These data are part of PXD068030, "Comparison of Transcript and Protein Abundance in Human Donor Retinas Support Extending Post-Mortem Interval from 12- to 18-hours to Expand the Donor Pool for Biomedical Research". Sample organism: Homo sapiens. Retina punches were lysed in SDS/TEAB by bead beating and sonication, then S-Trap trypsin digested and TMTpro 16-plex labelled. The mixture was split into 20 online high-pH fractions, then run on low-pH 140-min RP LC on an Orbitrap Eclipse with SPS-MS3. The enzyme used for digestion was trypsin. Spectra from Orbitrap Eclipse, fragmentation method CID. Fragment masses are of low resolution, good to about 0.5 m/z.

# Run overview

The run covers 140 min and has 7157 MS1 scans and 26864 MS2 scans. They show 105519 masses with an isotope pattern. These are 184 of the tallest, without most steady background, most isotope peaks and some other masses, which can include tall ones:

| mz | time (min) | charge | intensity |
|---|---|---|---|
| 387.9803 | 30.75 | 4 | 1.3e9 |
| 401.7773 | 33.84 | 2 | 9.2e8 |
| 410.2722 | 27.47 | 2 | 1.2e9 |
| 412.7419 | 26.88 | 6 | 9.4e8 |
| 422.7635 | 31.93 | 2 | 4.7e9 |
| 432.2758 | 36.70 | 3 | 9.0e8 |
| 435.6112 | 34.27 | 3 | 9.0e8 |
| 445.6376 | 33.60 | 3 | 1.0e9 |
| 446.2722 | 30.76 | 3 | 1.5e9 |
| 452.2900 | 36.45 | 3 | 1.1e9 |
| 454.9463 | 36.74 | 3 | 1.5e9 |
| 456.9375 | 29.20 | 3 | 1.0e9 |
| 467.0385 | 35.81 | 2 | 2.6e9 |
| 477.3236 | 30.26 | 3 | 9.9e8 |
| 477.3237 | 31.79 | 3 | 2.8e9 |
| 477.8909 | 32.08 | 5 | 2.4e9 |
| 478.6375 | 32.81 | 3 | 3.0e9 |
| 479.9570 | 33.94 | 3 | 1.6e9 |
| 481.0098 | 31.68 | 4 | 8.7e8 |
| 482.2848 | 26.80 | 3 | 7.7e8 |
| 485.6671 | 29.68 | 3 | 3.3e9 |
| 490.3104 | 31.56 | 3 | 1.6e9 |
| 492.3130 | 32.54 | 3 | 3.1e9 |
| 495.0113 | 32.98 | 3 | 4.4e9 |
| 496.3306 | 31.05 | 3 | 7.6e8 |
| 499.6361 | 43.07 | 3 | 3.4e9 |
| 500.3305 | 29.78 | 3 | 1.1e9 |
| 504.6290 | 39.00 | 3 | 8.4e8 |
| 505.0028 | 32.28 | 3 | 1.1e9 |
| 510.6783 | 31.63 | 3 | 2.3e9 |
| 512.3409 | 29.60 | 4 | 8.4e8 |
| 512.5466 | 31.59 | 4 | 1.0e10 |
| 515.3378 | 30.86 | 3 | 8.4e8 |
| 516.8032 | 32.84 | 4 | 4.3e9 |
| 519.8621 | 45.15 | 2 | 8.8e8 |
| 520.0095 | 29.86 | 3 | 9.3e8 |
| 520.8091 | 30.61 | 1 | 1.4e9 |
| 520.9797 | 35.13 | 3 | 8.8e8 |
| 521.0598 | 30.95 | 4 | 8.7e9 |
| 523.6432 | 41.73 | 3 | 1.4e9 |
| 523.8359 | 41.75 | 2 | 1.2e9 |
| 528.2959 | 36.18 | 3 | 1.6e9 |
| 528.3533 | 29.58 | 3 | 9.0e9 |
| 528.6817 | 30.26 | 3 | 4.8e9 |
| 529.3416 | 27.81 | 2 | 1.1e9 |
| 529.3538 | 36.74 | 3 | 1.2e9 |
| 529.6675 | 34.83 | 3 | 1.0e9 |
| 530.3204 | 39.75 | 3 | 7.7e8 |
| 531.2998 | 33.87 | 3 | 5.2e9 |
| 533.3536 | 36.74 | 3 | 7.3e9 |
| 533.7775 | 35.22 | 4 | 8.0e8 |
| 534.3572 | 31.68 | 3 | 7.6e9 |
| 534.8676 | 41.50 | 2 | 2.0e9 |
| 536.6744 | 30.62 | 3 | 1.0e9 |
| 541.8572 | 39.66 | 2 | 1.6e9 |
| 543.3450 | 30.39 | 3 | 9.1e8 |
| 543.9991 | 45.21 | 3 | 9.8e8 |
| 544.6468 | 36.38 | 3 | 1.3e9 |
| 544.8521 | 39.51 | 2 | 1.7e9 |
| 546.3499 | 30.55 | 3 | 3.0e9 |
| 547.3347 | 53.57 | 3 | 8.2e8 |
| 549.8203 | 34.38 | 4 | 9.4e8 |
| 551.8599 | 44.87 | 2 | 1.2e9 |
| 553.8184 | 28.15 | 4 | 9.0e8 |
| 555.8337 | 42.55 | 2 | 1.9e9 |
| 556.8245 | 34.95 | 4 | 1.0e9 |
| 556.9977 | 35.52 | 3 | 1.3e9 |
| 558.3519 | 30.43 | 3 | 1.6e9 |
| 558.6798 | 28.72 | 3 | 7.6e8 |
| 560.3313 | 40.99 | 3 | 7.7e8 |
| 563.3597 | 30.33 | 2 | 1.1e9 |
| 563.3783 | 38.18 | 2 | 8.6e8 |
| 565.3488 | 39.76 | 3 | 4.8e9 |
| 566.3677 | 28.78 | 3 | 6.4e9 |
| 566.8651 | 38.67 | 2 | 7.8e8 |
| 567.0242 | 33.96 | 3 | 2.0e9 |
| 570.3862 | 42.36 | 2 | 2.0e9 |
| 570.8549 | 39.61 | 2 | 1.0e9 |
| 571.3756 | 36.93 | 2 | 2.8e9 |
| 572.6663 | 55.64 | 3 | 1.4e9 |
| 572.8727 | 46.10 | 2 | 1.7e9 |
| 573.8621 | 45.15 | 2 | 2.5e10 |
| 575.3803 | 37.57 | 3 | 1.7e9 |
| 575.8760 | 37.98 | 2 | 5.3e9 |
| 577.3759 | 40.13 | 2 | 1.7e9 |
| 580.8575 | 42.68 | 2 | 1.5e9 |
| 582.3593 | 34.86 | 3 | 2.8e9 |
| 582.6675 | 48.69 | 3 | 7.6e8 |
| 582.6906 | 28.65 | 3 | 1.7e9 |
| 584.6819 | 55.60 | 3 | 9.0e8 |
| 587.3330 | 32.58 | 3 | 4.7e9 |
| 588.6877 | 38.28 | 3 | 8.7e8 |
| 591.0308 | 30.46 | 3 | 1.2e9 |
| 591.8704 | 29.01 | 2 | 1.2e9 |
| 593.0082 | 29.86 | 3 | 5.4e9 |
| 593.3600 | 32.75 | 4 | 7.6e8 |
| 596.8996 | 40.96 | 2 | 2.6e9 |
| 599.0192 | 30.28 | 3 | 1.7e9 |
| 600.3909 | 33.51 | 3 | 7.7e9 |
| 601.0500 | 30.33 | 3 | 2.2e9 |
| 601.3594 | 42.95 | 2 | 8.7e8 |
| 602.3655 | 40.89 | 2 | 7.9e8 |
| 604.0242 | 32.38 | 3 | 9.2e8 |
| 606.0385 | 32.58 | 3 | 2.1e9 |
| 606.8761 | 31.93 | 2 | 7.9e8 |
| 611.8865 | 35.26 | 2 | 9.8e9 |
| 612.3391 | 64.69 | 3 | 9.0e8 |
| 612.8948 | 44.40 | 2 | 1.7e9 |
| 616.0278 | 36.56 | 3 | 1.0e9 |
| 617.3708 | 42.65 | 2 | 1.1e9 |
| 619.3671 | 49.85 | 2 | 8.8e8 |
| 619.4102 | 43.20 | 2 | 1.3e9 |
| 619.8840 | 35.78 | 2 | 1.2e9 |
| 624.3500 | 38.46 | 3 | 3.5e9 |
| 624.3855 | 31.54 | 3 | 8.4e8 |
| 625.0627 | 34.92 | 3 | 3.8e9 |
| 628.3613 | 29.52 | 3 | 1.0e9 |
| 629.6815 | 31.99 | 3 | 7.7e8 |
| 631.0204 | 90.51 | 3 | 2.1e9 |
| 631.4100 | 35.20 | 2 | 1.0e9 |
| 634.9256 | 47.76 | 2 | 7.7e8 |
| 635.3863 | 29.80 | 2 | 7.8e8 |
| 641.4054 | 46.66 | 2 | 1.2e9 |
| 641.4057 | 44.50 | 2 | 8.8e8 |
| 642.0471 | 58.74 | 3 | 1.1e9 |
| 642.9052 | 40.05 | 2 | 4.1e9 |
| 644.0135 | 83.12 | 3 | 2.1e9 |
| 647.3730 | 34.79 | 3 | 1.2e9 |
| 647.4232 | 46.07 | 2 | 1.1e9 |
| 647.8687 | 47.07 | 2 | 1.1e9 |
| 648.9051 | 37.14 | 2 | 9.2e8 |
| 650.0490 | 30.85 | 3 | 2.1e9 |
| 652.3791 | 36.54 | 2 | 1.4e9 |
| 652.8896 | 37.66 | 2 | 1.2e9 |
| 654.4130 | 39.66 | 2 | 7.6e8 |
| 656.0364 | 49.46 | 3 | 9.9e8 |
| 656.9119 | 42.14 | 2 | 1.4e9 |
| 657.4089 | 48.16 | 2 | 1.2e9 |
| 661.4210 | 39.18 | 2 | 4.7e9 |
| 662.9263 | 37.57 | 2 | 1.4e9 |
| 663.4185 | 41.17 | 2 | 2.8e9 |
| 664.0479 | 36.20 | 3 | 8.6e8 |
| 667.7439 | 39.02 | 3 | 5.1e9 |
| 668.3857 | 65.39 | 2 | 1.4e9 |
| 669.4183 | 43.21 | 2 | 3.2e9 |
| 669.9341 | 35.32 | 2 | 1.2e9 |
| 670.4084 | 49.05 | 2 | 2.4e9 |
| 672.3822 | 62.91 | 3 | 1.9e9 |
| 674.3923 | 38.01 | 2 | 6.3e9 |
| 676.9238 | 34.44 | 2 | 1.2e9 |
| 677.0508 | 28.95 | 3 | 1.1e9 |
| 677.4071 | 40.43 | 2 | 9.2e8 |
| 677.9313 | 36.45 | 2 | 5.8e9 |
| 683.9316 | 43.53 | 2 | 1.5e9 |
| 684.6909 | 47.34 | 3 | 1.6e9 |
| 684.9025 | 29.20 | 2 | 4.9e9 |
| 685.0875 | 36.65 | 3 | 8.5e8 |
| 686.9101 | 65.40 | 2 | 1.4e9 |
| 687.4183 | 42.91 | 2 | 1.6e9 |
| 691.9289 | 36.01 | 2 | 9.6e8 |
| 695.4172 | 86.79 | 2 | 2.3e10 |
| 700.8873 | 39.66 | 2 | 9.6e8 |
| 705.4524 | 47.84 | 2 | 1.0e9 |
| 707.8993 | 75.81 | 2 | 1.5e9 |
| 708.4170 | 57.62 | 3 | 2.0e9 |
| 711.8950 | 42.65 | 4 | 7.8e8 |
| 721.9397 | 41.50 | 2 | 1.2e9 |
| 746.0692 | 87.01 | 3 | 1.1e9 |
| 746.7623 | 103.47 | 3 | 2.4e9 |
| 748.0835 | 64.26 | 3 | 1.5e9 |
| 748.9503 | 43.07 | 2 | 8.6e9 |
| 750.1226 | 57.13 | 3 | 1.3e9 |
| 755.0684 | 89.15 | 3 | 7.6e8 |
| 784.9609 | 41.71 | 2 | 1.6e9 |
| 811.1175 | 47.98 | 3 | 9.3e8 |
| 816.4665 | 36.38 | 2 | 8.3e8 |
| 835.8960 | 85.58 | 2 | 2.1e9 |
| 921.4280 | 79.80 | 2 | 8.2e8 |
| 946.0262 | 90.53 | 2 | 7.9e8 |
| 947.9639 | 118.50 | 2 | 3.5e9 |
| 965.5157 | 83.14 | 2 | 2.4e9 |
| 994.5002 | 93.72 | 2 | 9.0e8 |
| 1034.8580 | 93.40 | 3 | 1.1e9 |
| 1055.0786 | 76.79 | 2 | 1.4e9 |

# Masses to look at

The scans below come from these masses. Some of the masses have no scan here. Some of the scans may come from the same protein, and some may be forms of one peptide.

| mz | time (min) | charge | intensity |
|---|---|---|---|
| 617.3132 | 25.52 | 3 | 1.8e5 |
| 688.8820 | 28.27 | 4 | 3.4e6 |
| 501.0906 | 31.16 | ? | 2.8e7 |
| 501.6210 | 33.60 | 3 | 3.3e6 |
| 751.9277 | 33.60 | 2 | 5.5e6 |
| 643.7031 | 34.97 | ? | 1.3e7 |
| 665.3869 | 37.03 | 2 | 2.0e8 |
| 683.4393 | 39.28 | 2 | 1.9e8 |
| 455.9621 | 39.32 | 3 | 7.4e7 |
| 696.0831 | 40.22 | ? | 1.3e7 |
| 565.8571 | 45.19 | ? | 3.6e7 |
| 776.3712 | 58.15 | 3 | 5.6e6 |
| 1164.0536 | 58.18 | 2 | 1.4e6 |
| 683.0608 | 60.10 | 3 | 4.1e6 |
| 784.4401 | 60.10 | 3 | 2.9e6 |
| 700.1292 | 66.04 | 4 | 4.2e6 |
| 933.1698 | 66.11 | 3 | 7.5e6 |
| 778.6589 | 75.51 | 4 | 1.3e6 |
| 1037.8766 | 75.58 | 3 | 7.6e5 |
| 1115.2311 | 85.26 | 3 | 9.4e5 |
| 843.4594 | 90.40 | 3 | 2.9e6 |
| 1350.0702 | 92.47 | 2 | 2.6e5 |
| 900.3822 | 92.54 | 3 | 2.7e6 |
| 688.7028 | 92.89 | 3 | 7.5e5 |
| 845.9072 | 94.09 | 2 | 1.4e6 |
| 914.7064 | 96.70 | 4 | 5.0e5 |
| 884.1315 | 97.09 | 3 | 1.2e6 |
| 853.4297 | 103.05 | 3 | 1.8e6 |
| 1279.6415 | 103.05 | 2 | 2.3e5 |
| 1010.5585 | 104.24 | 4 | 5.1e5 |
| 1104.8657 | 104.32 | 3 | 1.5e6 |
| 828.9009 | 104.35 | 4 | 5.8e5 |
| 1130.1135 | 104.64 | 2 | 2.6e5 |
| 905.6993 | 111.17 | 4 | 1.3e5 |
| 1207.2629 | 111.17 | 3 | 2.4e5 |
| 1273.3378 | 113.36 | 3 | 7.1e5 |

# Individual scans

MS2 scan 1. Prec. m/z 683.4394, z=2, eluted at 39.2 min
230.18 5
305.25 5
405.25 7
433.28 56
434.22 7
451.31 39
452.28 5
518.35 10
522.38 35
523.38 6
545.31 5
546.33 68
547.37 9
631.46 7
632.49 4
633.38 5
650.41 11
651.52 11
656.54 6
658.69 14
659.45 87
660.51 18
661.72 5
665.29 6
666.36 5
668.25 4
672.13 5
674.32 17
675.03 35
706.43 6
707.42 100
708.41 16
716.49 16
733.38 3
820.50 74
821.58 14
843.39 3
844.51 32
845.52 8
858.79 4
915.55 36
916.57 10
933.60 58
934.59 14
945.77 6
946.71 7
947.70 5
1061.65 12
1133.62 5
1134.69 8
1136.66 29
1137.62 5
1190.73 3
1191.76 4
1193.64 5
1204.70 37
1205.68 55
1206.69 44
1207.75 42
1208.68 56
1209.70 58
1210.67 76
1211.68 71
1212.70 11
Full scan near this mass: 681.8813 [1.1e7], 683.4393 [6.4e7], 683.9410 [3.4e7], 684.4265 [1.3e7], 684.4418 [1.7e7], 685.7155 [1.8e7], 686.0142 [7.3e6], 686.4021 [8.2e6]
Candidates:
1. (tmtpro)-QIIGQAK(tmtpro) (99%)
Protein: Cytochrome c oxidase subunit NDUFA4 (NDUFA4, O00483)
Ions assigned:
a1: 405.25
b1: 433.28
y1: 451.31
y1 13C: 452.28
a2: 518.35
y2: 522.38
y2 13C: 523.38
b2: 546.33
b2 13C: 547.37
a3: 631.46
y3-NH3: 633.38
y3: 650.41
b3: 659.45
b3 13C: 660.51
p-H2O++: 674.32
y4: 707.42
y4 13C: 708.41
b4: 716.49
y5: 820.50
y5 13C: 821.58
b5: 844.51
b5 13C: 845.52
b6: 915.55
y6: 933.60
y6 13C: 934.59

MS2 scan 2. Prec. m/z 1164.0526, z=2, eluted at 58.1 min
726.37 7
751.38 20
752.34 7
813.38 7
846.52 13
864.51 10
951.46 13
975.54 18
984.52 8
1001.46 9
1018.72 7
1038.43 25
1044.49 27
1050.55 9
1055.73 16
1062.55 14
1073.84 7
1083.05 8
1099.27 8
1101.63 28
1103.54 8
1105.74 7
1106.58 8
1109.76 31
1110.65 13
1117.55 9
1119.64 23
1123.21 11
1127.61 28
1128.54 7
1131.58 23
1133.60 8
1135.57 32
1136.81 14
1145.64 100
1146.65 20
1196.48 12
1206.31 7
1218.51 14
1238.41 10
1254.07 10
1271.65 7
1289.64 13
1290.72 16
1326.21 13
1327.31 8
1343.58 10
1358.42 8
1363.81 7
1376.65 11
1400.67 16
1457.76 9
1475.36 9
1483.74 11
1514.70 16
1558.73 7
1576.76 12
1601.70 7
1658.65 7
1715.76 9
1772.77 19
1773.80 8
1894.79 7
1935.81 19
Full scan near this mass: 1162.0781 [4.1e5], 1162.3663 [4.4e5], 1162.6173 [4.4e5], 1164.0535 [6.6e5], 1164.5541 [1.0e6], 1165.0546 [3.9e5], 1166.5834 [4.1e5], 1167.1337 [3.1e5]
Candidates:
1. (tmtpro)-SYGGGSGGGFSASSLGGGFGGGSR (99%)
Protein: Keratin, type I cytoskeletal 9 (KRT9, P35527) (or a close relative), a common contaminant
Ions assigned:
b5: 726.37
y9: 751.38
y9 13C: 752.34
b6: 813.38
y10-H2O: 846.52
y10: 864.51
y11: 951.46
b9: 984.52
y12: 1038.43
a10: 1103.54
y13: 1109.76
y13 13C: 1110.65
b10: 1131.58
y14: 1196.48
b11: 1218.51
b12-H2O: 1271.65
b12: 1289.64
y15: 1343.58
b13: 1376.65
y16: 1400.67
y17: 1457.76
y18: 1514.70
b15-H2O: 1558.73
b15: 1576.76
y19: 1601.70
y20: 1658.65
y21: 1715.76
y22: 1772.77
y22 13C: 1773.80
b19: 1894.79
y23: 1935.81

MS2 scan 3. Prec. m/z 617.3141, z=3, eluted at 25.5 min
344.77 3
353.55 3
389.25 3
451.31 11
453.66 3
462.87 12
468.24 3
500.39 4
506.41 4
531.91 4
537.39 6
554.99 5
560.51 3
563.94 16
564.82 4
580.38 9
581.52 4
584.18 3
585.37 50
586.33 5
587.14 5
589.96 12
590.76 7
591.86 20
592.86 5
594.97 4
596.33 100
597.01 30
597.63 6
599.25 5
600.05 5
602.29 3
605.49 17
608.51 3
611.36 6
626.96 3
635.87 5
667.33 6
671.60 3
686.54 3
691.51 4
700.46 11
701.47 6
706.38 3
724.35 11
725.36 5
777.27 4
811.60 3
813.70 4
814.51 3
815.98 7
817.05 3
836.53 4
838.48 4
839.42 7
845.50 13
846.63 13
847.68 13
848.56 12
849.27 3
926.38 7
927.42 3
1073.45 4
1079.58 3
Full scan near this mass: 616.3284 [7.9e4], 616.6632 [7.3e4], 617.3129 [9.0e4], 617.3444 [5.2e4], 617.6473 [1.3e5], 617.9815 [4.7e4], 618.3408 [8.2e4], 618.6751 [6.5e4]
Candidates:
1. (tmtpro)-YHTAM(ox)SDGSEK(tmtpro) (99%)
Protein: Unconventional myosin-VIIa (MYO7A, Q13402)
Ions assigned:
y1: 451.31
b5++: 462.87
b1: 468.24
y7++: 537.39
b7++ or y8-H2O++: 563.94
y2: 580.38
y2 13C: 581.52
b9++: 635.87
y3: 667.33
b10++: 700.46
y4: 724.35
y4 13C: 725.36
y5: 839.42
y6: 926.38
y6 13C: 927.42
y7: 1073.45

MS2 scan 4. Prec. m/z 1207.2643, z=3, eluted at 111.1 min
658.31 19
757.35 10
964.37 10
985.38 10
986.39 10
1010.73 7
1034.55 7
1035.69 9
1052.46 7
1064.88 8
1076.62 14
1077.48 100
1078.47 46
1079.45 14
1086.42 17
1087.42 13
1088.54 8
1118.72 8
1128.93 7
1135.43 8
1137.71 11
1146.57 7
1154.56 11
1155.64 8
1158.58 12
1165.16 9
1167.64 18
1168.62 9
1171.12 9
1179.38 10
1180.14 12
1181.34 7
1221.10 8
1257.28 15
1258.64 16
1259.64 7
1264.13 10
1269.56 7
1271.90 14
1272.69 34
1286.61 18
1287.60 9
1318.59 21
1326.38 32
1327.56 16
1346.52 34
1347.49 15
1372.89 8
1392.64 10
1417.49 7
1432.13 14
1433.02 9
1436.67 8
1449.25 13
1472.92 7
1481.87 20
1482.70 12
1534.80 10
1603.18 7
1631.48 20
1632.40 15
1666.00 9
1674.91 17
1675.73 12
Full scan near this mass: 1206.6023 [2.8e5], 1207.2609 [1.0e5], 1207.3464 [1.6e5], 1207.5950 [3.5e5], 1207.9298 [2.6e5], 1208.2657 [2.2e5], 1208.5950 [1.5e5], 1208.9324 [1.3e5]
Candidates:
1. (tmtpro)-EC(cam)QNQLPGDPC(cam)ILEFEVSITDLVQNGSPR (90%)
Protein: Isoform 2 of Protocadherin-1 (PCDH1, Q08174-2) (or a close relative)
Ions assigned:
y6: 658.31
y7: 757.35
b5: 964.37
y9: 985.38
b6: 1077.48
b6 13C: 1078.47
y10: 1086.42
y10 13C: 1087.42
y20++: 1137.71
a7: 1146.57
b17-H2O++: 1158.58
b17++: 1167.64
b19-H2O++: 1258.64
y12-NH3: 1269.56
y12: 1286.61
y12 13C: 1287.60
a9 or b20++: 1318.59
b9: 1346.52
b9 13C: 1347.49
y25++: 1392.64
b22++: 1432.13
b23++: 1481.87
b25++: 1603.18
b26++: 1631.48
b27++: 1674.91

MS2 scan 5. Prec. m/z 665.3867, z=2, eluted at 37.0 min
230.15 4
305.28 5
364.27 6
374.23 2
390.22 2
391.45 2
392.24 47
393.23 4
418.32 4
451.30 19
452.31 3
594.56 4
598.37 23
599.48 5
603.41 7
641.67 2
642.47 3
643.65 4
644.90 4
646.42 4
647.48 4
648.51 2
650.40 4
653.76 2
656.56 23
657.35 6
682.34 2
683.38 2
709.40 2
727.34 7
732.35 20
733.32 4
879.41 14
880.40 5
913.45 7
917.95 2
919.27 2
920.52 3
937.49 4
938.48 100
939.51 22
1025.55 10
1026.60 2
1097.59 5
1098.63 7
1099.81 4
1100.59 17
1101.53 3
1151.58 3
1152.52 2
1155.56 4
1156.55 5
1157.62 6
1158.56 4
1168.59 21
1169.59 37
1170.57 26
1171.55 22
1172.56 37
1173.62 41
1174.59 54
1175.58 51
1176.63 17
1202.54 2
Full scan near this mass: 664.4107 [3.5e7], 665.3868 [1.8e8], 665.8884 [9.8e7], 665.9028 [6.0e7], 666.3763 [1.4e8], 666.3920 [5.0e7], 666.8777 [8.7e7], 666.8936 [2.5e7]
Candidates: unknown

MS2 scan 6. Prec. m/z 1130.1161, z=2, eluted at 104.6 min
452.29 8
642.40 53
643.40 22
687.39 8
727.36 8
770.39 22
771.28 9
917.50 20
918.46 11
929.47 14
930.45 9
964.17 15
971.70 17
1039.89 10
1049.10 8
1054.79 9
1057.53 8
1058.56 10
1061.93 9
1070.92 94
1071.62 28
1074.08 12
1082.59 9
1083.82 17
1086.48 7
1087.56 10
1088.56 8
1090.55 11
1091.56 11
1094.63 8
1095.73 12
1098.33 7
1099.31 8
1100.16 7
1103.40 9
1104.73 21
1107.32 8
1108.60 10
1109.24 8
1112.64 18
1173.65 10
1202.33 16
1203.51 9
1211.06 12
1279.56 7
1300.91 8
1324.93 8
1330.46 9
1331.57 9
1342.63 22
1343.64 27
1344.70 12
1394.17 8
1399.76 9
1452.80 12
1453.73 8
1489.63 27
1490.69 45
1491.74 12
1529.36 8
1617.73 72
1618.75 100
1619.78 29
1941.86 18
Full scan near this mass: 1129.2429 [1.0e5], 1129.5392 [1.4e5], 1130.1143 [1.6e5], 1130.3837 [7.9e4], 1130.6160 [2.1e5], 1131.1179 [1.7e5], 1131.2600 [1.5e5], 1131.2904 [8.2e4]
Candidates:
1. (tmtpro)-EGPVEIQDGLFQPLLQAT (75%)
2. none of these (25%)
Protein: Rhodopsin kinase GRK1 (GRK1, Q15835), if the peptide is right
Ions assigned:
y6: 642.40
y6 13C: 643.40
b4: 687.39
y7: 770.39
y7 13C: 771.28
y8: 917.50
y8 13C: 918.46
b6: 929.47
b6 13C: 930.45
b7: 1057.53
y10: 1087.56
y10 13C: 1088.56
y11: 1202.33
y11 13C: 1203.51
y12: 1330.46
y12 13C: 1331.57
b10: 1342.63
b11: 1489.63
b12: 1617.73

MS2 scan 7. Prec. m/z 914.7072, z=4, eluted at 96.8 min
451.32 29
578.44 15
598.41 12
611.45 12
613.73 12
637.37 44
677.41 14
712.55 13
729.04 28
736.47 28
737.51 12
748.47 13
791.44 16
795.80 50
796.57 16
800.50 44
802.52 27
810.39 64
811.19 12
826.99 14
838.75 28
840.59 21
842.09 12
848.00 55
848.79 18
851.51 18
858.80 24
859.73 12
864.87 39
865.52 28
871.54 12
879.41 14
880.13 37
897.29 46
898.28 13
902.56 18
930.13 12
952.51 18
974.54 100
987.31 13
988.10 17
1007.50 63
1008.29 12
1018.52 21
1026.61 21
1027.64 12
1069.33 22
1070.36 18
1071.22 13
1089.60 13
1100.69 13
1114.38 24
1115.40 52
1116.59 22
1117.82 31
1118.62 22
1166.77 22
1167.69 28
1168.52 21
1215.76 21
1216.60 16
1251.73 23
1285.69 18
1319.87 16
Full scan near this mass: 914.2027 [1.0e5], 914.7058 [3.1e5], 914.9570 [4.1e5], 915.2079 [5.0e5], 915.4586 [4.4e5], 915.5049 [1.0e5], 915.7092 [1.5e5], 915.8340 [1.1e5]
Candidates:
1. (tmtpro)-VMAAAQAAHADDFIQEMEHGIYTDVGEK(tmtpro) (99%)
Protein: Antigen peptide transporter 2 (TAP2, Q03519)
Ions assigned:
y1: 451.32
b9++ or a3: 578.44
y3: 637.37
b4: 677.41
b12++: 729.04
y4: 736.47
y4 13C: 737.51
b5: 748.47
b13++: 802.52
b20+++: 810.39
b21+++: 848.00
y5: 851.51
y20+++: 880.13
y6: 952.51
b24+++: 974.54
b25+++: 1007.50
b8: 1018.52
y16++: 1100.69
y7: 1115.40
y7 13C: 1116.59
b18++: 1117.82
y18++: 1215.76
y9: 1285.69
y20++: 1319.87

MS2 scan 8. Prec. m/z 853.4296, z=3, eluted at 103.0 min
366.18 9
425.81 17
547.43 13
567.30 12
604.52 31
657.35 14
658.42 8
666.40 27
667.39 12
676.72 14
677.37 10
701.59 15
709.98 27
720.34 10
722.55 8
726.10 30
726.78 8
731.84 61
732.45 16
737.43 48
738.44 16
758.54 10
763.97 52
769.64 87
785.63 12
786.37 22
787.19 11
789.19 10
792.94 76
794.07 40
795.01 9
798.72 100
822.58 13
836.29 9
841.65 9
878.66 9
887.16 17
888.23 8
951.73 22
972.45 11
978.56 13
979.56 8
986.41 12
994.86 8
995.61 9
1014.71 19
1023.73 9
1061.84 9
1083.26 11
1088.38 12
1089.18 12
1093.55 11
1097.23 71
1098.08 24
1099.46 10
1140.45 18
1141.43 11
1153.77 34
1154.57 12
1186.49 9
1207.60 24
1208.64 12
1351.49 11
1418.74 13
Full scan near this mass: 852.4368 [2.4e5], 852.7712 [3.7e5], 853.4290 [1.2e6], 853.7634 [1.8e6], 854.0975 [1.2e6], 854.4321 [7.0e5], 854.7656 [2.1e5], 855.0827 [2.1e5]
Candidates:
1. (tmtpro)-YVVALQDNPNPAGEESGFLSF (90%)
Protein: Unconventional myosin-VIIa (MYO7A, Q13402)
Ions assigned:
y3: 366.18
b2: 567.30
b8++: 604.52
y6: 657.35
y6 13C: 658.42
b3: 666.40
b3 13C: 667.39
b10++: 709.98
b4: 737.43
b4 13C: 738.44
b11++: 758.54
y7: 786.37
y7 13C: 787.19
b13++: 822.58
b14++: 887.16
b15++: 951.73
y9: 972.45
b6: 978.56
b6 13C: 979.56
b17-H2O++: 1014.71
b17++: 1023.73
b7: 1093.55
b18++: 1097.23
y11: 1140.45
y11 13C: 1141.43
b19++: 1153.77
b8: 1207.60
b8 13C: 1208.64
y13: 1351.49
b10: 1418.74

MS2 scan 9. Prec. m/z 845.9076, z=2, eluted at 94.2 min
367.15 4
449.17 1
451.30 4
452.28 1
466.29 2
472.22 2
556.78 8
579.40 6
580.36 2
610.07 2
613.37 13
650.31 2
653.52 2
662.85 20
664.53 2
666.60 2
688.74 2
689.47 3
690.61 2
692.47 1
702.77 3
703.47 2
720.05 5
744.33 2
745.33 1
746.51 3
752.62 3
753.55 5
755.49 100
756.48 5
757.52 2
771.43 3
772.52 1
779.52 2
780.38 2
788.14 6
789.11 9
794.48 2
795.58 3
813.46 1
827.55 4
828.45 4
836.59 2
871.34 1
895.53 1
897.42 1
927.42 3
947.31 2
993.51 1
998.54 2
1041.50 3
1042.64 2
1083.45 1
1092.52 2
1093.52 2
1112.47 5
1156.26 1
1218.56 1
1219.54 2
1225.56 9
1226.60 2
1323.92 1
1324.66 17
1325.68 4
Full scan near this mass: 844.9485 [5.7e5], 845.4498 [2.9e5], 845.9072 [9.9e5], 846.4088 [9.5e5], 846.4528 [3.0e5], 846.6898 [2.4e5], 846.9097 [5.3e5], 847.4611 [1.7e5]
Candidates:
1. (tmtpro)-NDDFMNALVNAY (90%)
Protein: DDB1- and CUL4-associated factor 1 (DCAF1, Q9Y4B6)
Ions assigned:
y3: 367.15
y5: 579.40
y5 13C: 580.36
b5: 927.42
b6: 1041.50
b6 13C: 1042.64
b7: 1112.47
b8: 1225.56
b8 13C: 1226.60
b9: 1324.66
b9 13C: 1325.68

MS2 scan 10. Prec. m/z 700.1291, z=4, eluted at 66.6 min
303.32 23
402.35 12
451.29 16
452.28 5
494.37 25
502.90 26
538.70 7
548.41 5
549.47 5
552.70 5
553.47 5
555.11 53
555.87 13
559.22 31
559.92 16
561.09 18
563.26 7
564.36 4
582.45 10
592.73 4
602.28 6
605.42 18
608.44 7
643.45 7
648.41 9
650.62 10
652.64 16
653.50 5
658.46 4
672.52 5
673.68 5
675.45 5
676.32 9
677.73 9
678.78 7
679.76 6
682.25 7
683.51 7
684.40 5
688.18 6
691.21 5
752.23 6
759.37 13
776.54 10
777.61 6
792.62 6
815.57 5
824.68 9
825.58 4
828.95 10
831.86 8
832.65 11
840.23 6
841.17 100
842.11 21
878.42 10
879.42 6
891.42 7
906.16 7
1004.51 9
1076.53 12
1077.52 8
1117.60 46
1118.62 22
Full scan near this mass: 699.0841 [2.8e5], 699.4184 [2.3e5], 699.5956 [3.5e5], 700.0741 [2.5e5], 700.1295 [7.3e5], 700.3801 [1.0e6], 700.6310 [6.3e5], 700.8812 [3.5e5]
Candidates:
1. (tmtpro)-EEPSSGLLPPPSSPMPSPTPGK(tmtpro) (99%)
Protein: Isoform 3 of Microtubule-associated protein 4 (MAP4, P27816-3)
Ions assigned:
y3++: 303.32
y5++: 402.35
y1: 451.29
y1 13C: 452.28
y7++: 494.37
b7++: 502.90
y8++: 559.92
b2: 563.26
y3: 605.42
y14++: 841.17
b6: 891.42
b15++: 906.16
b7: 1004.51
b8: 1117.60

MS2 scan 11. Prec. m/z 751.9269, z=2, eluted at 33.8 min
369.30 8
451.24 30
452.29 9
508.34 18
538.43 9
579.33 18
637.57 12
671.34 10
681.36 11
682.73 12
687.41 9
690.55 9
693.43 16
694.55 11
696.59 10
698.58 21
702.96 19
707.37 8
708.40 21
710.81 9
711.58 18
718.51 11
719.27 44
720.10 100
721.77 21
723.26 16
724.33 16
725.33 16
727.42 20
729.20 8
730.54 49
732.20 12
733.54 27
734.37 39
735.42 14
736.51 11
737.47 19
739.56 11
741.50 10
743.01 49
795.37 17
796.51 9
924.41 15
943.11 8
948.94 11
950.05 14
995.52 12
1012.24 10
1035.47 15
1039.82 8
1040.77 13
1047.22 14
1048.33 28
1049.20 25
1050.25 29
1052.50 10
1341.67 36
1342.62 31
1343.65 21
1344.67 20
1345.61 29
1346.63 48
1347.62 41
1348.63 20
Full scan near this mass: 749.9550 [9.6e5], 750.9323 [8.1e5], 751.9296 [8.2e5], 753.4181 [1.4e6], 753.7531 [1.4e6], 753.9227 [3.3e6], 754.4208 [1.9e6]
Candidates:
1. (tmtpro)-YNNVEAGK(tmtpro) (90%)
Protein: Hydroxymethylglutaryl-CoA synthase, mitochondrial (HMGCS2, P54868)
Ions assigned:
y1: 451.24
y1 13C: 452.29
y2: 508.34
y3: 579.33
b3: 696.59
y4: 708.40
p-H2O++: 743.01
b4: 795.37
b4 13C: 796.51
b5: 924.41
b6: 995.52
y7 or b7-NH3: 1035.47
b7: 1052.50

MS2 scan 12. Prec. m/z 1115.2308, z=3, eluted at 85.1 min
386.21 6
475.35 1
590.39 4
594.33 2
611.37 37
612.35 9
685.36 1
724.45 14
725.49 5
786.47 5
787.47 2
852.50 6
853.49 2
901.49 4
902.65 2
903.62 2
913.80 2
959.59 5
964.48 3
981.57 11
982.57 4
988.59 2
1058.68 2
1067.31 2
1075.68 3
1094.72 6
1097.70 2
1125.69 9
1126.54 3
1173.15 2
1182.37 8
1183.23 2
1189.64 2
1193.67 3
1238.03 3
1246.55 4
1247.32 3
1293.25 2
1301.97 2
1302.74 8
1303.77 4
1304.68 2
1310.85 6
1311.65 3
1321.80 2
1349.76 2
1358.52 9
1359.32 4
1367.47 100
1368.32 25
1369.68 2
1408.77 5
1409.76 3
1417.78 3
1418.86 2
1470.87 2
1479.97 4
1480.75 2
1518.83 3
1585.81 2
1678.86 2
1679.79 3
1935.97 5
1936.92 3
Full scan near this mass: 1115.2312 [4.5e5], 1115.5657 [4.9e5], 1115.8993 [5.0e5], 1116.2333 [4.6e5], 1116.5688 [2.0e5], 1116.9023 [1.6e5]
Candidates:
1. (tmtpro)-VADPVDSSNLDTC(cam)GSISQVIEQLPQPNR (99%)
Protein: TP53-binding protein 1 (TP53BP1, Q12888)
Ions assigned:
y3: 386.21
b2: 475.35
b3: 590.39
y5: 611.37
y5 13C: 612.35
y6: 724.45
y6 13C: 725.49
b5: 786.47
b5 13C: 787.47
y7: 852.50
y7 13C: 853.49
b6: 901.49
b6 13C: 902.65
b16-H2O++: 959.59
y8: 981.57
y8 13C: 982.57
b7: 988.59
b8: 1075.68
y9: 1094.72
b19++: 1125.69
b20-H2O++: 1173.15
b20++: 1182.37
b9: 1189.64
y10: 1193.67
b21++: 1246.55
b10: 1302.74
b22++: 1310.85
y11: 1321.80
b23-H2O++: 1358.52
b23++: 1367.47
y12: 1408.77
y12 13C: 1409.76
b11: 1417.78
b11 13C: 1418.86
b25++: 1479.97
b12: 1518.83
b13: 1678.86
b13 13C: 1679.79
b16: 1935.97
b16 13C: 1936.92

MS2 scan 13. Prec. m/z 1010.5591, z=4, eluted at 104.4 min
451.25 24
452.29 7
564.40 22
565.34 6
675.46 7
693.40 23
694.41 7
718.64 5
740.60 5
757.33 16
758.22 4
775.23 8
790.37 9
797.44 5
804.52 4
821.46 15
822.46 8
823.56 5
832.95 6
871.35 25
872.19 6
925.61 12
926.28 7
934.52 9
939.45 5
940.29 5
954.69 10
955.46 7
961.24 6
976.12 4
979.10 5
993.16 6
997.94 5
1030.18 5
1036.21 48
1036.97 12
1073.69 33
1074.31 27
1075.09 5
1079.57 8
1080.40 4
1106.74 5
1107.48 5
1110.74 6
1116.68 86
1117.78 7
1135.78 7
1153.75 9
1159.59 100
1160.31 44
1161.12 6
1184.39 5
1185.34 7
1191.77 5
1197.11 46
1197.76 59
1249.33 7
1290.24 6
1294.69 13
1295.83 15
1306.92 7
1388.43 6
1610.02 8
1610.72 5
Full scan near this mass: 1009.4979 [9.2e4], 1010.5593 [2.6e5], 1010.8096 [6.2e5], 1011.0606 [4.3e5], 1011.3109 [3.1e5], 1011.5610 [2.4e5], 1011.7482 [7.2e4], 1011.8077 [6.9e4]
Candidates:
1. (tmtpro)-EK(tmtpro)EELELLK(tmtpro)EDVQDYSEDLQEIK(tmtpro) (99%)
Protein: Mitochondrial proton/calcium exchanger protein (LETM1, O95202)
Ions assigned:
y1: 451.25
y1 13C: 452.29
y2: 564.40
y2 13C: 565.34
y3-H2O: 675.46
y3: 693.40
y3 13C: 694.41
b11+++: 757.33
b12+++: 790.37
y4-NH3: 804.52
y4: 821.46
y4 13C: 822.46
b14+++: 871.35
b15+++: 925.61
y5: 934.52
b16+++: 954.69
b18+++: 1036.21
b19+++: 1073.69
b4-NH3: 1107.48
b20+++: 1116.68
b21+++: 1159.59
b22+++: 1197.11
b19++: 1610.02

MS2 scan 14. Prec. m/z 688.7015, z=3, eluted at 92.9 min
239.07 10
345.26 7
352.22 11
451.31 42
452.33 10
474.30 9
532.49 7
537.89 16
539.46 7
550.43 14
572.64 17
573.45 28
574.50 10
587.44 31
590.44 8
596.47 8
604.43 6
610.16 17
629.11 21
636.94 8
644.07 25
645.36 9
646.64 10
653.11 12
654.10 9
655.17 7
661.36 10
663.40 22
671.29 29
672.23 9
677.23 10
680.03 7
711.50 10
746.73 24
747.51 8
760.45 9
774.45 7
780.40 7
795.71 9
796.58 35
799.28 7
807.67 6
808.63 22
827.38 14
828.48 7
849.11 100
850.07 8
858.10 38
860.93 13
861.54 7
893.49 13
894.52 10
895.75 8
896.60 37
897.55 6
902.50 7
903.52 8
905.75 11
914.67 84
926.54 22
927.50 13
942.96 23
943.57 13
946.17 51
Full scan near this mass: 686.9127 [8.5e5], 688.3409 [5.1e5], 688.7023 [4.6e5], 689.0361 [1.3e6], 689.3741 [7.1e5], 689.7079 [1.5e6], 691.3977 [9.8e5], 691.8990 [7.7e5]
Candidates:
1. (tmtpro)-GLWDSLSVEEAVEAVR (90%)
Protein: PH domain leucine-rich repeat-containing protein phosphatase 1 (PHLPP1, O60346)
Ions assigned:
y3: 345.26
y4: 474.30
y5: 573.45
y5 13C: 574.50
b9++: 646.64
b3: 661.36
b11++: 746.73
y14++ or b12++: 795.71
y8: 902.50

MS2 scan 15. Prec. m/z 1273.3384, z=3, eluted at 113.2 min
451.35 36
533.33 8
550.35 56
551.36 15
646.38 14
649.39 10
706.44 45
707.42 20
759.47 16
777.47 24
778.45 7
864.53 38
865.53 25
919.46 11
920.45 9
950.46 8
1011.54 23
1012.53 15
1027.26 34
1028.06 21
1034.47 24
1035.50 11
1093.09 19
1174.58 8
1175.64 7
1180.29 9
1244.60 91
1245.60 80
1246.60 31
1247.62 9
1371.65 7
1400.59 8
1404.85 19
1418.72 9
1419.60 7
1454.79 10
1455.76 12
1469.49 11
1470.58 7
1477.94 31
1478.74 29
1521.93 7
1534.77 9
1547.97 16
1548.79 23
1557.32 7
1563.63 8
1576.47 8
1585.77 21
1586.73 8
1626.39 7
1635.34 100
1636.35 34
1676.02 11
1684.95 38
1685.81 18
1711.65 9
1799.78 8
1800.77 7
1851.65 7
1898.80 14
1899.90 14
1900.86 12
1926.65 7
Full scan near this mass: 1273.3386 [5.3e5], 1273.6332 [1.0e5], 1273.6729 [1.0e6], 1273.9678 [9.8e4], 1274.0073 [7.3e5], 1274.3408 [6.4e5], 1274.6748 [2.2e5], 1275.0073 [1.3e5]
Candidates:
1. (tmtpro)-DILLC(cam)DPIPLDTEVTALSEDEYFSAGVVK(tmtpro) (99%)
Protein: TP53-binding protein 1 (TP53BP1, Q12888)
Ions assigned:
y1: 451.35
b2: 533.33
y2: 550.35
y2 13C: 551.36
b3: 646.38
y3: 649.39
y4: 706.44
y4 13C: 707.42
b4: 759.47
y5: 777.47
y5 13C: 778.45
y6: 864.53
y6 13C: 865.53
b5: 919.46
b14++: 950.46
y7: 1011.54
y7 13C: 1012.53
b16-H2O++: 1027.26
b6: 1034.47
b6 13C: 1035.50
b17++: 1093.09
y8: 1174.58
y8 13C: 1175.64
b8: 1244.60
b8 13C: 1245.60
y10-H2O: 1400.59
y10: 1418.72
y10 13C: 1419.60
b10: 1454.79
b23++: 1477.94
b25-H2O++: 1547.97
b26-H2O++: 1576.47
b26++: 1585.77
b13: 1799.78
b13 13C: 1800.77

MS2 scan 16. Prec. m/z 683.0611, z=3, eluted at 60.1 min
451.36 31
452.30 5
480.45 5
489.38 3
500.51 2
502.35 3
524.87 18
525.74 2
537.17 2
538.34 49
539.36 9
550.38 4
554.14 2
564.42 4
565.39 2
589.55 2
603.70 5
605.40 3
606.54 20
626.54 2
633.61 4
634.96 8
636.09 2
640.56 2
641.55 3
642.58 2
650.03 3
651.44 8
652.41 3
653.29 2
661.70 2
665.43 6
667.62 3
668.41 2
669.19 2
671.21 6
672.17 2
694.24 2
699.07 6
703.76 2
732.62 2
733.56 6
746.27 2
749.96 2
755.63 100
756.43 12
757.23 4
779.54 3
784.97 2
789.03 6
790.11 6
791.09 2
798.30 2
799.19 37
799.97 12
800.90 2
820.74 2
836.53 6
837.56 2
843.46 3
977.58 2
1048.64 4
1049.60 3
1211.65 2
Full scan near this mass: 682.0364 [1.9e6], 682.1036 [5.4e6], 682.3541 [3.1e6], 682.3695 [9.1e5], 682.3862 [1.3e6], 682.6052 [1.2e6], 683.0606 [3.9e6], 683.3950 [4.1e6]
Candidates:
1. (tmtpro)-QTASLTAAYGQLSK(tmtpro) (99%)
Protein: Isoform 3 of Microtubule-associated protein 4 (MAP4, P27816-3)
Ions assigned:
y1: 451.36
y1 13C: 452.30
b7++: 489.38
b8++: 524.87
y2: 538.34
y2 13C: 539.36
b3: 605.40
b9++: 606.54
b10++: 634.96
y3: 651.44
y3 13C: 652.41
b11++: 699.07
b12++: 755.63
y4: 779.54
b13++: 799.19
y5: 836.53
y5 13C: 837.56
b7: 977.58
b8: 1048.64
b8 13C: 1049.60
b9: 1211.65

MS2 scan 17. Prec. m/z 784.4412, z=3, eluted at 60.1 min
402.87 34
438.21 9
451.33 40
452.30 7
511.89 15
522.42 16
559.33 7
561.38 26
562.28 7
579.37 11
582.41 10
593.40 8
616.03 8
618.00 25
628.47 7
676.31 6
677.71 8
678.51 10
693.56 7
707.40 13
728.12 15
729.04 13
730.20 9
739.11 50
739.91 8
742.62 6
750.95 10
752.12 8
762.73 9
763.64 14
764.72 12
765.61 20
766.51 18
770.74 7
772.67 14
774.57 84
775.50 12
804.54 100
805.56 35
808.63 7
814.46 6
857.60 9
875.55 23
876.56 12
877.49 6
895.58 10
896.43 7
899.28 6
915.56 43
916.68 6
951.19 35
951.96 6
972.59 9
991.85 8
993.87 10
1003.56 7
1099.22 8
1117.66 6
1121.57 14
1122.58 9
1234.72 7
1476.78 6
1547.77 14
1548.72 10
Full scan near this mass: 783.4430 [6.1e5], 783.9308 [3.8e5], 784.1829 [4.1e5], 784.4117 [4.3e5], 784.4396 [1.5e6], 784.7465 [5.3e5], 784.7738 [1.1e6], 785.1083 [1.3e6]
Candidates:
1. (tmtpro)-LSSTEEAVLNQAPQQK(tmtpro) (99%)
Protein: Isoform 3 of Microtubule-associated protein 4 (MAP4, P27816-3)
Ions assigned:
y4++: 402.87
y5++: 438.21
y1: 451.33
y1 13C: 452.30
b7++: 511.89
y7++: 559.33
b8++ or y2-H2O: 561.38
y2: 579.37
y8++: 616.03
b9++: 618.00
b4: 693.56
y3: 707.40
b11++: 739.11
y11++ or b12-H2O++: 765.61
b12++: 774.57
y4: 804.54
y4 13C: 805.56
y5: 875.55
y5 13C: 876.56
b15++: 951.19
y6: 1003.56
y7: 1117.66
b8: 1121.57
b8 13C: 1122.58
b9: 1234.72
b11: 1476.78
b12: 1547.77
b12 13C: 1548.72

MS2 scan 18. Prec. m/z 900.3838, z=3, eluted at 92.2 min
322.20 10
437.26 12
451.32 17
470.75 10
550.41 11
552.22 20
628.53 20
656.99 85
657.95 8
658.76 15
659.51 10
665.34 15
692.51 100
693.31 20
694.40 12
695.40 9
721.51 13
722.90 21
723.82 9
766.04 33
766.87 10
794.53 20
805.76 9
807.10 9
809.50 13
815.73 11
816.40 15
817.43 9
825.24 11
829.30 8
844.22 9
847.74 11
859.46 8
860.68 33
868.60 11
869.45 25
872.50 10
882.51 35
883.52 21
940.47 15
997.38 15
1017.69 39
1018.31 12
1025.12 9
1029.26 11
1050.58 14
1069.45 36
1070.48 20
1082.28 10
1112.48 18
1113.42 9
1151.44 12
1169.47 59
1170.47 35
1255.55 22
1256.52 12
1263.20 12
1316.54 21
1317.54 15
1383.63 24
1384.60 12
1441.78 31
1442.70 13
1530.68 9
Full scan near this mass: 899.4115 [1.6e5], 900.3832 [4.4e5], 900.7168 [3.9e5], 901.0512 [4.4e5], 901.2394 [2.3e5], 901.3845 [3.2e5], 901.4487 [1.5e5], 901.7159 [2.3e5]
Candidates:
1. (tmtpro)-MC(cam)VNMEWGAFGDN(deam)GC(cam)LDDFR (95%)
Protein: Hexokinase-2 (HK2, P52789)
Ions assigned:
y2: 322.20
y3: 437.26
y4: 552.22
b8++: 656.99
y11++: 658.76
y5: 665.34
b9++: 692.51
y13++: 722.90
b10++: 766.04
b11++: 794.53
b4: 809.50
y14++: 815.73
y6: 825.24
y7: 882.51
y7 13C: 883.52
b5: 940.47
y8: 997.38
b15++: 1017.69
b6: 1069.45
b6 13C: 1070.48
y9: 1112.48
y9 13C: 1113.42
y10-H2O: 1151.44
y10: 1169.47
y10 13C: 1170.47
b7: 1255.55
b7 13C: 1256.52
b19++: 1263.20
y11: 1316.54
y11 13C: 1317.54
b9: 1383.63
b9 13C: 1384.60
b10: 1530.68

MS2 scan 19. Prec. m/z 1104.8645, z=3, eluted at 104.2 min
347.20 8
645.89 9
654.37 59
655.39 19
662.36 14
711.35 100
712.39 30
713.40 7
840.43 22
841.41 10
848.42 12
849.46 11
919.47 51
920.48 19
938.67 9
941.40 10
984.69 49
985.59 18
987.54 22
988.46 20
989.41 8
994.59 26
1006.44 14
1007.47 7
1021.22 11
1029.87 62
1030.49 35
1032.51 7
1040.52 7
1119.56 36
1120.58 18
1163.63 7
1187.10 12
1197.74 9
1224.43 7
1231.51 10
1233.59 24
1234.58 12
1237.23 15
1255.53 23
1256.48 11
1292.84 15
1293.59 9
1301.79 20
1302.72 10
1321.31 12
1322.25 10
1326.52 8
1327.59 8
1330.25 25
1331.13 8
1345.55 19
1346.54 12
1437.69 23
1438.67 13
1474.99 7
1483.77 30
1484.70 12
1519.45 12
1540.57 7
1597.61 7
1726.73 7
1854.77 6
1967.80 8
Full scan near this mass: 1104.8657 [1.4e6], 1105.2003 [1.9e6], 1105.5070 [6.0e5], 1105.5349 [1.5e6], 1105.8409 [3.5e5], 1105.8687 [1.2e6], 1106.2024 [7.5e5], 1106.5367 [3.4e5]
Candidates:
1. (tmtpro)-ELDWASINGFC(cam)EQLNEDFEGPPLATR (99%)
Protein: ADP-ribosylation factor-binding protein GGA1 (GGA1, Q9UJY5)
Ions assigned:
y3: 347.20
b9++: 645.89
y6: 654.37
y6 13C: 655.39
b3: 662.36
y7: 711.35
y7 13C: 712.39
y8: 840.43
y8 13C: 841.41
b4: 848.42
b5: 919.47
b5 13C: 920.48
y16++: 938.67
b14++: 984.69
y9: 987.54
b6: 1006.44
b6 13C: 1007.47
b15-H2O++: 1032.51
y18++: 1040.52
b7: 1119.56
b7 13C: 1120.58
b17++: 1163.63
y21++: 1197.74
y11: 1231.51
b8: 1233.59
b8 13C: 1234.58
b18++: 1237.23
b19-H2O++: 1292.84
b19++: 1301.79
b20-H2O++: 1321.31
y23++: 1326.52
b20++: 1330.25
y12: 1345.55
y12 13C: 1346.54
b10: 1437.69
b10 13C: 1438.67
b23++: 1483.77
b24++: 1519.45
b11: 1597.61
b12: 1726.73
b13: 1854.77
b14: 1967.80

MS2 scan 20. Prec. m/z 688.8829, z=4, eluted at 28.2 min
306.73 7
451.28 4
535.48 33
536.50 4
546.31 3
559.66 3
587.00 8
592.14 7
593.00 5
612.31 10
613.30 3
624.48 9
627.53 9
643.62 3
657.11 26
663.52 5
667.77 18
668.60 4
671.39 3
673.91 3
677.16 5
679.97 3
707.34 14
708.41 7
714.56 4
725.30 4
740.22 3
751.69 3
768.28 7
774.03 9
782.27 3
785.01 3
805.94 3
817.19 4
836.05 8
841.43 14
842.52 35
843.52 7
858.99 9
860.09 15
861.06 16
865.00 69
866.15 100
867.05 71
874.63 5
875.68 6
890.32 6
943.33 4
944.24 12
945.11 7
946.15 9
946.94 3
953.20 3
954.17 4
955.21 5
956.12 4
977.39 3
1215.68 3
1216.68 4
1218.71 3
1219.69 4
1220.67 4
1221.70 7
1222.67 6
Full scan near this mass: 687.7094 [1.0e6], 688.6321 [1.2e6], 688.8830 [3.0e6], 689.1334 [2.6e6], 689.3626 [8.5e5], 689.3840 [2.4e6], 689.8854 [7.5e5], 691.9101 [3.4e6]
Candidates:
1. (tmtpro)-ETGDGK(tmtpro)ENEDGK(tmtpro)EK(tmtpro) (99%)
Protein: High mobility group nucleosome-binding domain-containing protein 5 (HMGN5, P82970)
Ions assigned:
y1: 451.28
b2 or y4++: 535.48
b7++: 663.52
b4: 707.34
b4 13C: 708.41
y7++: 714.56
y13+++: 774.03
b9++: 785.01
b10++: 842.52

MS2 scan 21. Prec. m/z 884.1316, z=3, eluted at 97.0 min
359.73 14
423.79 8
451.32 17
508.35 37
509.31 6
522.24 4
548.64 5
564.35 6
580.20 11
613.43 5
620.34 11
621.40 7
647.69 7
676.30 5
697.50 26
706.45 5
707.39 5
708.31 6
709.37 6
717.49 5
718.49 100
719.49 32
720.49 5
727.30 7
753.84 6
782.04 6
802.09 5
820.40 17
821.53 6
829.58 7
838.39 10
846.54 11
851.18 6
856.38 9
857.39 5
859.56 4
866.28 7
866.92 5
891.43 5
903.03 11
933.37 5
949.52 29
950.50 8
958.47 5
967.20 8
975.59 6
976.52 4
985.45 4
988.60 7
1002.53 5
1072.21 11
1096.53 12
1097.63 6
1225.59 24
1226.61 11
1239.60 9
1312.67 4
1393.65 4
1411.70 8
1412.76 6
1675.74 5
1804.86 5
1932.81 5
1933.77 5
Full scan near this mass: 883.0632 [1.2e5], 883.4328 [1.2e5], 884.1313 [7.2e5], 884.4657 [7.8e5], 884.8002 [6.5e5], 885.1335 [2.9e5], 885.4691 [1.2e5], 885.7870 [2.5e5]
Candidates:
1. (tmtpro)-DSLSLEFESVC(triox)LEQPIGK(tmtpro) (90%)
Protein: Rhodopsin kinase GRK1 (GRK1, Q15835)
Ions assigned:
y4++: 359.73
y5++: 423.79
y1: 451.32
y2: 508.35
y2 13C: 509.31
b3: 620.34
b10-H2O++: 697.50
b10++: 706.45
b4: 707.39
y4: 718.49
y4 13C: 719.49
b11++: 782.04
b5: 820.40
b5 13C: 821.53
b12++: 838.39
y5: 846.54
b13++: 903.03
b6: 949.52
b6 13C: 950.50
y6: 975.59
y6 13C: 976.52
b16++: 1072.21
b7: 1096.53
b7 13C: 1097.63
b8: 1225.59
b8 13C: 1226.61
y8: 1239.60
b9: 1312.67
b10-H2O: 1393.65
b10: 1411.70
b10 13C: 1412.76
b12: 1675.74
b13: 1804.86
b14: 1932.81
b14 13C: 1933.77

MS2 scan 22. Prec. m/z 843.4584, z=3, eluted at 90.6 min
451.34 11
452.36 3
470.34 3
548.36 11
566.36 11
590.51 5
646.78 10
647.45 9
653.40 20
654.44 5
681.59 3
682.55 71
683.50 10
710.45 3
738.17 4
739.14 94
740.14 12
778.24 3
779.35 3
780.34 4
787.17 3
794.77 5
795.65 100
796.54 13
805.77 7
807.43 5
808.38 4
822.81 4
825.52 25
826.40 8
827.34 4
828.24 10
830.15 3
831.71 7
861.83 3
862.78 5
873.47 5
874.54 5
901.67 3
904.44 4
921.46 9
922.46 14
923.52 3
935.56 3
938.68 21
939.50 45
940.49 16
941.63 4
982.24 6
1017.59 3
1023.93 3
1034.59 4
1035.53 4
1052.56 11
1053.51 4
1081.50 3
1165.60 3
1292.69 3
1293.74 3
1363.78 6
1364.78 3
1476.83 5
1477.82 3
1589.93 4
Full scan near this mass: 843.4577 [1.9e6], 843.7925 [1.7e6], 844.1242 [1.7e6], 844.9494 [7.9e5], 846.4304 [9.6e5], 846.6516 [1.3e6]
Candidates:
1. (tmtpro)-ESTSLLDELALINN(deam)GSDK(tmtpro) (98%)
Protein: SEC14 domain and spectrin repeat-containing protein 1 (SESTD1, Q86VW0)
Ions assigned:
y1: 451.34
y1 13C: 452.36
y6++: 470.34
y2-H2O: 548.36
y2: 566.36
b9++: 646.78
y3: 653.40
y3 13C: 654.44
b10++: 682.55
y4: 710.45
b11++: 739.14
b12++: 795.65
y5-H2O: 807.43
y5: 825.52
y5 13C: 826.40
y6-H2O: 921.46
y6-NH3: 922.46
y6-NH3 13C: 923.52
b6: 935.56
b15++: 938.68
y6: 939.50
y6 13C: 940.49
b16++: 982.24
y7-H2O: 1034.59
y7-NH3: 1035.53
y7: 1052.56
y7 13C: 1053.51
y8: 1165.60
b9: 1292.69
b9 13C: 1293.74
b10: 1363.78
b10 13C: 1364.78
b11: 1476.83
b11 13C: 1477.82
b12: 1589.93

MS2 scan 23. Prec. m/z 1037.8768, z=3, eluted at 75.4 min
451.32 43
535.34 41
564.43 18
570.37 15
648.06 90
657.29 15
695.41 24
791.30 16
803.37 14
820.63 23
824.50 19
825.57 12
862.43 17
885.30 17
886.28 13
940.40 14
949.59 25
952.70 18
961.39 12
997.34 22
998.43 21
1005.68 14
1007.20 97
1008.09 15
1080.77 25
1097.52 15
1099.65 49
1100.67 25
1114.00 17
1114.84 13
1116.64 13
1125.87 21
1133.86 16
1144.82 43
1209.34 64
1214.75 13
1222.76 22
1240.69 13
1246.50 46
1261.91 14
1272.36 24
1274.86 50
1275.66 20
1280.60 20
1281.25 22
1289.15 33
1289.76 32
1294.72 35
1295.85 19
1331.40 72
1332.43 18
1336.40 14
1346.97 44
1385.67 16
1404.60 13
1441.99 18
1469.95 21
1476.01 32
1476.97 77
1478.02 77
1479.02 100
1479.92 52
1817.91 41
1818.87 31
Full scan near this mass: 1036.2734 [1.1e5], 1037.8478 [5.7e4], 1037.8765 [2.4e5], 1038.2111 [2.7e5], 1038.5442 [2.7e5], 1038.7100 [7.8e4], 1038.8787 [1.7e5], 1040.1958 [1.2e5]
Candidates:
1. (tmtpro)-DDQGAAK(tmtpro)PFTEEDFQEMIK(tmtpro) (99%)
Protein: MAGUK p55 subfamily member 7 (MPP7, Q5T2T1)
Ions assigned:
y1: 451.32
b2: 535.34
y2: 564.43
b7++: 648.06
y3: 695.41
b5: 791.30
b10++: 820.63
y4: 824.50
y4 13C: 825.57
b6: 862.43
b11++: 885.30
b12++: 949.59
y5: 952.70
b13++: 1007.20
b14++: 1080.77
y6: 1099.65
y6 13C: 1100.67
y13-H2O++: 1116.64
y13++: 1125.87
b15++: 1144.82
b16++: 1209.34
y7: 1214.75
b17++: 1274.86
y17++: 1289.15
b7: 1294.72
b7 13C: 1295.85
b18++: 1331.40
y18++: 1346.97
y12: 1817.91
y12 13C: 1818.87

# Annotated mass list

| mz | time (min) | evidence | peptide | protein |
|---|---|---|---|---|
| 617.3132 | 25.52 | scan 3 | (tmtpro)-YHTAM(ox)SDGSEK(tmtpro) | MYO7A |
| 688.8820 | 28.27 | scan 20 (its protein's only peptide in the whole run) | (tmtpro)-ETGDGK(tmtpro)ENEDGK(tmtpro)EK(tmtpro) | HMGN5 (rests on one peptide) |
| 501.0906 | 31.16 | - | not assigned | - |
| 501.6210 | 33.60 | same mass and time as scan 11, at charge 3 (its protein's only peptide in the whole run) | (tmtpro)-YNNVEAGK(tmtpro) | HMGCS2 (rests on one peptide) |
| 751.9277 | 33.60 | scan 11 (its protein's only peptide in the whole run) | (tmtpro)-YNNVEAGK(tmtpro) | HMGCS2 (rests on one peptide) |
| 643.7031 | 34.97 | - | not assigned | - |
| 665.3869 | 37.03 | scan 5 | not assigned | - |
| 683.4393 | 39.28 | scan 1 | (tmtpro)-QIIGQAK(tmtpro) | NDUFA4 |
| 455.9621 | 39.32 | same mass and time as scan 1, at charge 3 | (tmtpro)-QIIGQAK(tmtpro) | NDUFA4 |
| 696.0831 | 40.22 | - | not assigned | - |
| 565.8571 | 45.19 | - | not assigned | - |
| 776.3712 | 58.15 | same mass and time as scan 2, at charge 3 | (tmtpro)-SYGGGSGGGFSASSLGGGFGGGSR | KRT9 (or a close relative), a contaminant |
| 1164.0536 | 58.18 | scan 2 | (tmtpro)-SYGGGSGGGFSASSLGGGFGGGSR | KRT9 (or a close relative), a contaminant |
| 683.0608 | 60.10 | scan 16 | (tmtpro)-QTASLTAAYGQLSK(tmtpro) | MAP4 |
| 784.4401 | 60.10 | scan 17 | (tmtpro)-LSSTEEAVLNQAPQQK(tmtpro) | MAP4 |
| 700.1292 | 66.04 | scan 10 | (tmtpro)-EEPSSGLLPPPSSPMPSPTPGK(tmtpro) | MAP4 |
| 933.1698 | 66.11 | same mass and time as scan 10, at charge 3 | (tmtpro)-EEPSSGLLPPPSSPMPSPTPGK(tmtpro) | MAP4 |
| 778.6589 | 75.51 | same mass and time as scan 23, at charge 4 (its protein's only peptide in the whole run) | (tmtpro)-DDQGAAK(tmtpro)PFTEEDFQEMIK(tmtpro) | MPP7 (rests on one peptide) |
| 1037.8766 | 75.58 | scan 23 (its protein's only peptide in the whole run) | (tmtpro)-DDQGAAK(tmtpro)PFTEEDFQEMIK(tmtpro) | MPP7 (rests on one peptide) |
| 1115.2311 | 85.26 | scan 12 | (tmtpro)-VADPVDSSNLDTC(cam)GSISQVIEQLPQPNR | TP53BP1 |
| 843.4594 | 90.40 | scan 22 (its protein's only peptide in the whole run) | (tmtpro)-ESTSLLDELALINN(deam)GSDK(tmtpro) | SESTD1 (rests on one peptide) |
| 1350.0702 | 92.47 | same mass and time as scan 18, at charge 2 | (tmtpro)-MC(cam)VNMEWGAFGDN(deam)GC(cam)LDDFR | HK2 |
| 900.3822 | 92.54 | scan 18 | (tmtpro)-MC(cam)VNMEWGAFGDN(deam)GC(cam)LDDFR | HK2 |
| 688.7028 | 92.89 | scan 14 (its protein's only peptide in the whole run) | (tmtpro)-GLWDSLSVEEAVEAVR | PHLPP1 (rests on one peptide) |
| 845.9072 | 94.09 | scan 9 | (tmtpro)-NDDFMNALVNAY | DCAF1 |
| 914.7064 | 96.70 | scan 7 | (tmtpro)-VMAAAQAAHADDFIQEMEHGIYTDVGEK(tmtpro) | TAP2 |
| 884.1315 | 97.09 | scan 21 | (tmtpro)-DSLSLEFESVC(triox)LEQPIGK(tmtpro) | GRK1 |
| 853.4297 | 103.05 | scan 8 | (tmtpro)-YVVALQDNPNPAGEESGFLSF | MYO7A |
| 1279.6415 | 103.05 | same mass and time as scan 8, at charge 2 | (tmtpro)-YVVALQDNPNPAGEESGFLSF | MYO7A |
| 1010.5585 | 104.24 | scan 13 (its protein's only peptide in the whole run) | (tmtpro)-EK(tmtpro)EELELLK(tmtpro)EDVQDYSEDLQEIK(tmtpro) | LETM1 (rests on one peptide) |
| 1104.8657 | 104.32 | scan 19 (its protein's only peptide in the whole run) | (tmtpro)-ELDWASINGFC(cam)EQLNEDFEGPPLATR | GGA1 (rests on one peptide) |
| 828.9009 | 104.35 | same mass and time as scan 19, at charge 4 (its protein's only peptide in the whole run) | (tmtpro)-ELDWASINGFC(cam)EQLNEDFEGPPLATR | GGA1 (rests on one peptide) |
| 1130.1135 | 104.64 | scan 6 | (tmtpro)-EGPVEIQDGLFQPLLQAT (uncertain) | GRK1, if the peptide is right |
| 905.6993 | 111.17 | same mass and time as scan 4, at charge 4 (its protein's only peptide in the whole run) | (tmtpro)-EC(cam)QNQLPGDPC(cam)ILEFEVSITDLVQNGSPR | PCDH1 (or a close relative) (rests on one peptide) |
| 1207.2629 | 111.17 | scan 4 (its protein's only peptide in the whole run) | (tmtpro)-EC(cam)QNQLPGDPC(cam)ILEFEVSITDLVQNGSPR | PCDH1 (or a close relative) (rests on one peptide) |
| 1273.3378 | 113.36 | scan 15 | (tmtpro)-DILLC(cam)DPIPLDTEVTALSEDEYFSAGVVK(tmtpro) | TP53BP1 |

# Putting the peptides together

- Scans 3 and 8: 2 peptides of Unconventional myosin-VIIa (MYO7A, Q13402). These scans cover residues 1057-1067 and 1607-1627 of its 2215 residues.
- Scans 10, 16 and 17: 3 peptides of Isoform 3 of Microtubule-associated protein 4 (MAP4, P27816-3). These scans cover residues 7-20, 279-294 and 326-347 of its 539 residues.
- Scans 12 and 15: 2 peptides of TP53-binding protein 1 (TP53BP1, Q12888). These scans cover residues 89-116 and 1531-1559 of its 1972 residues.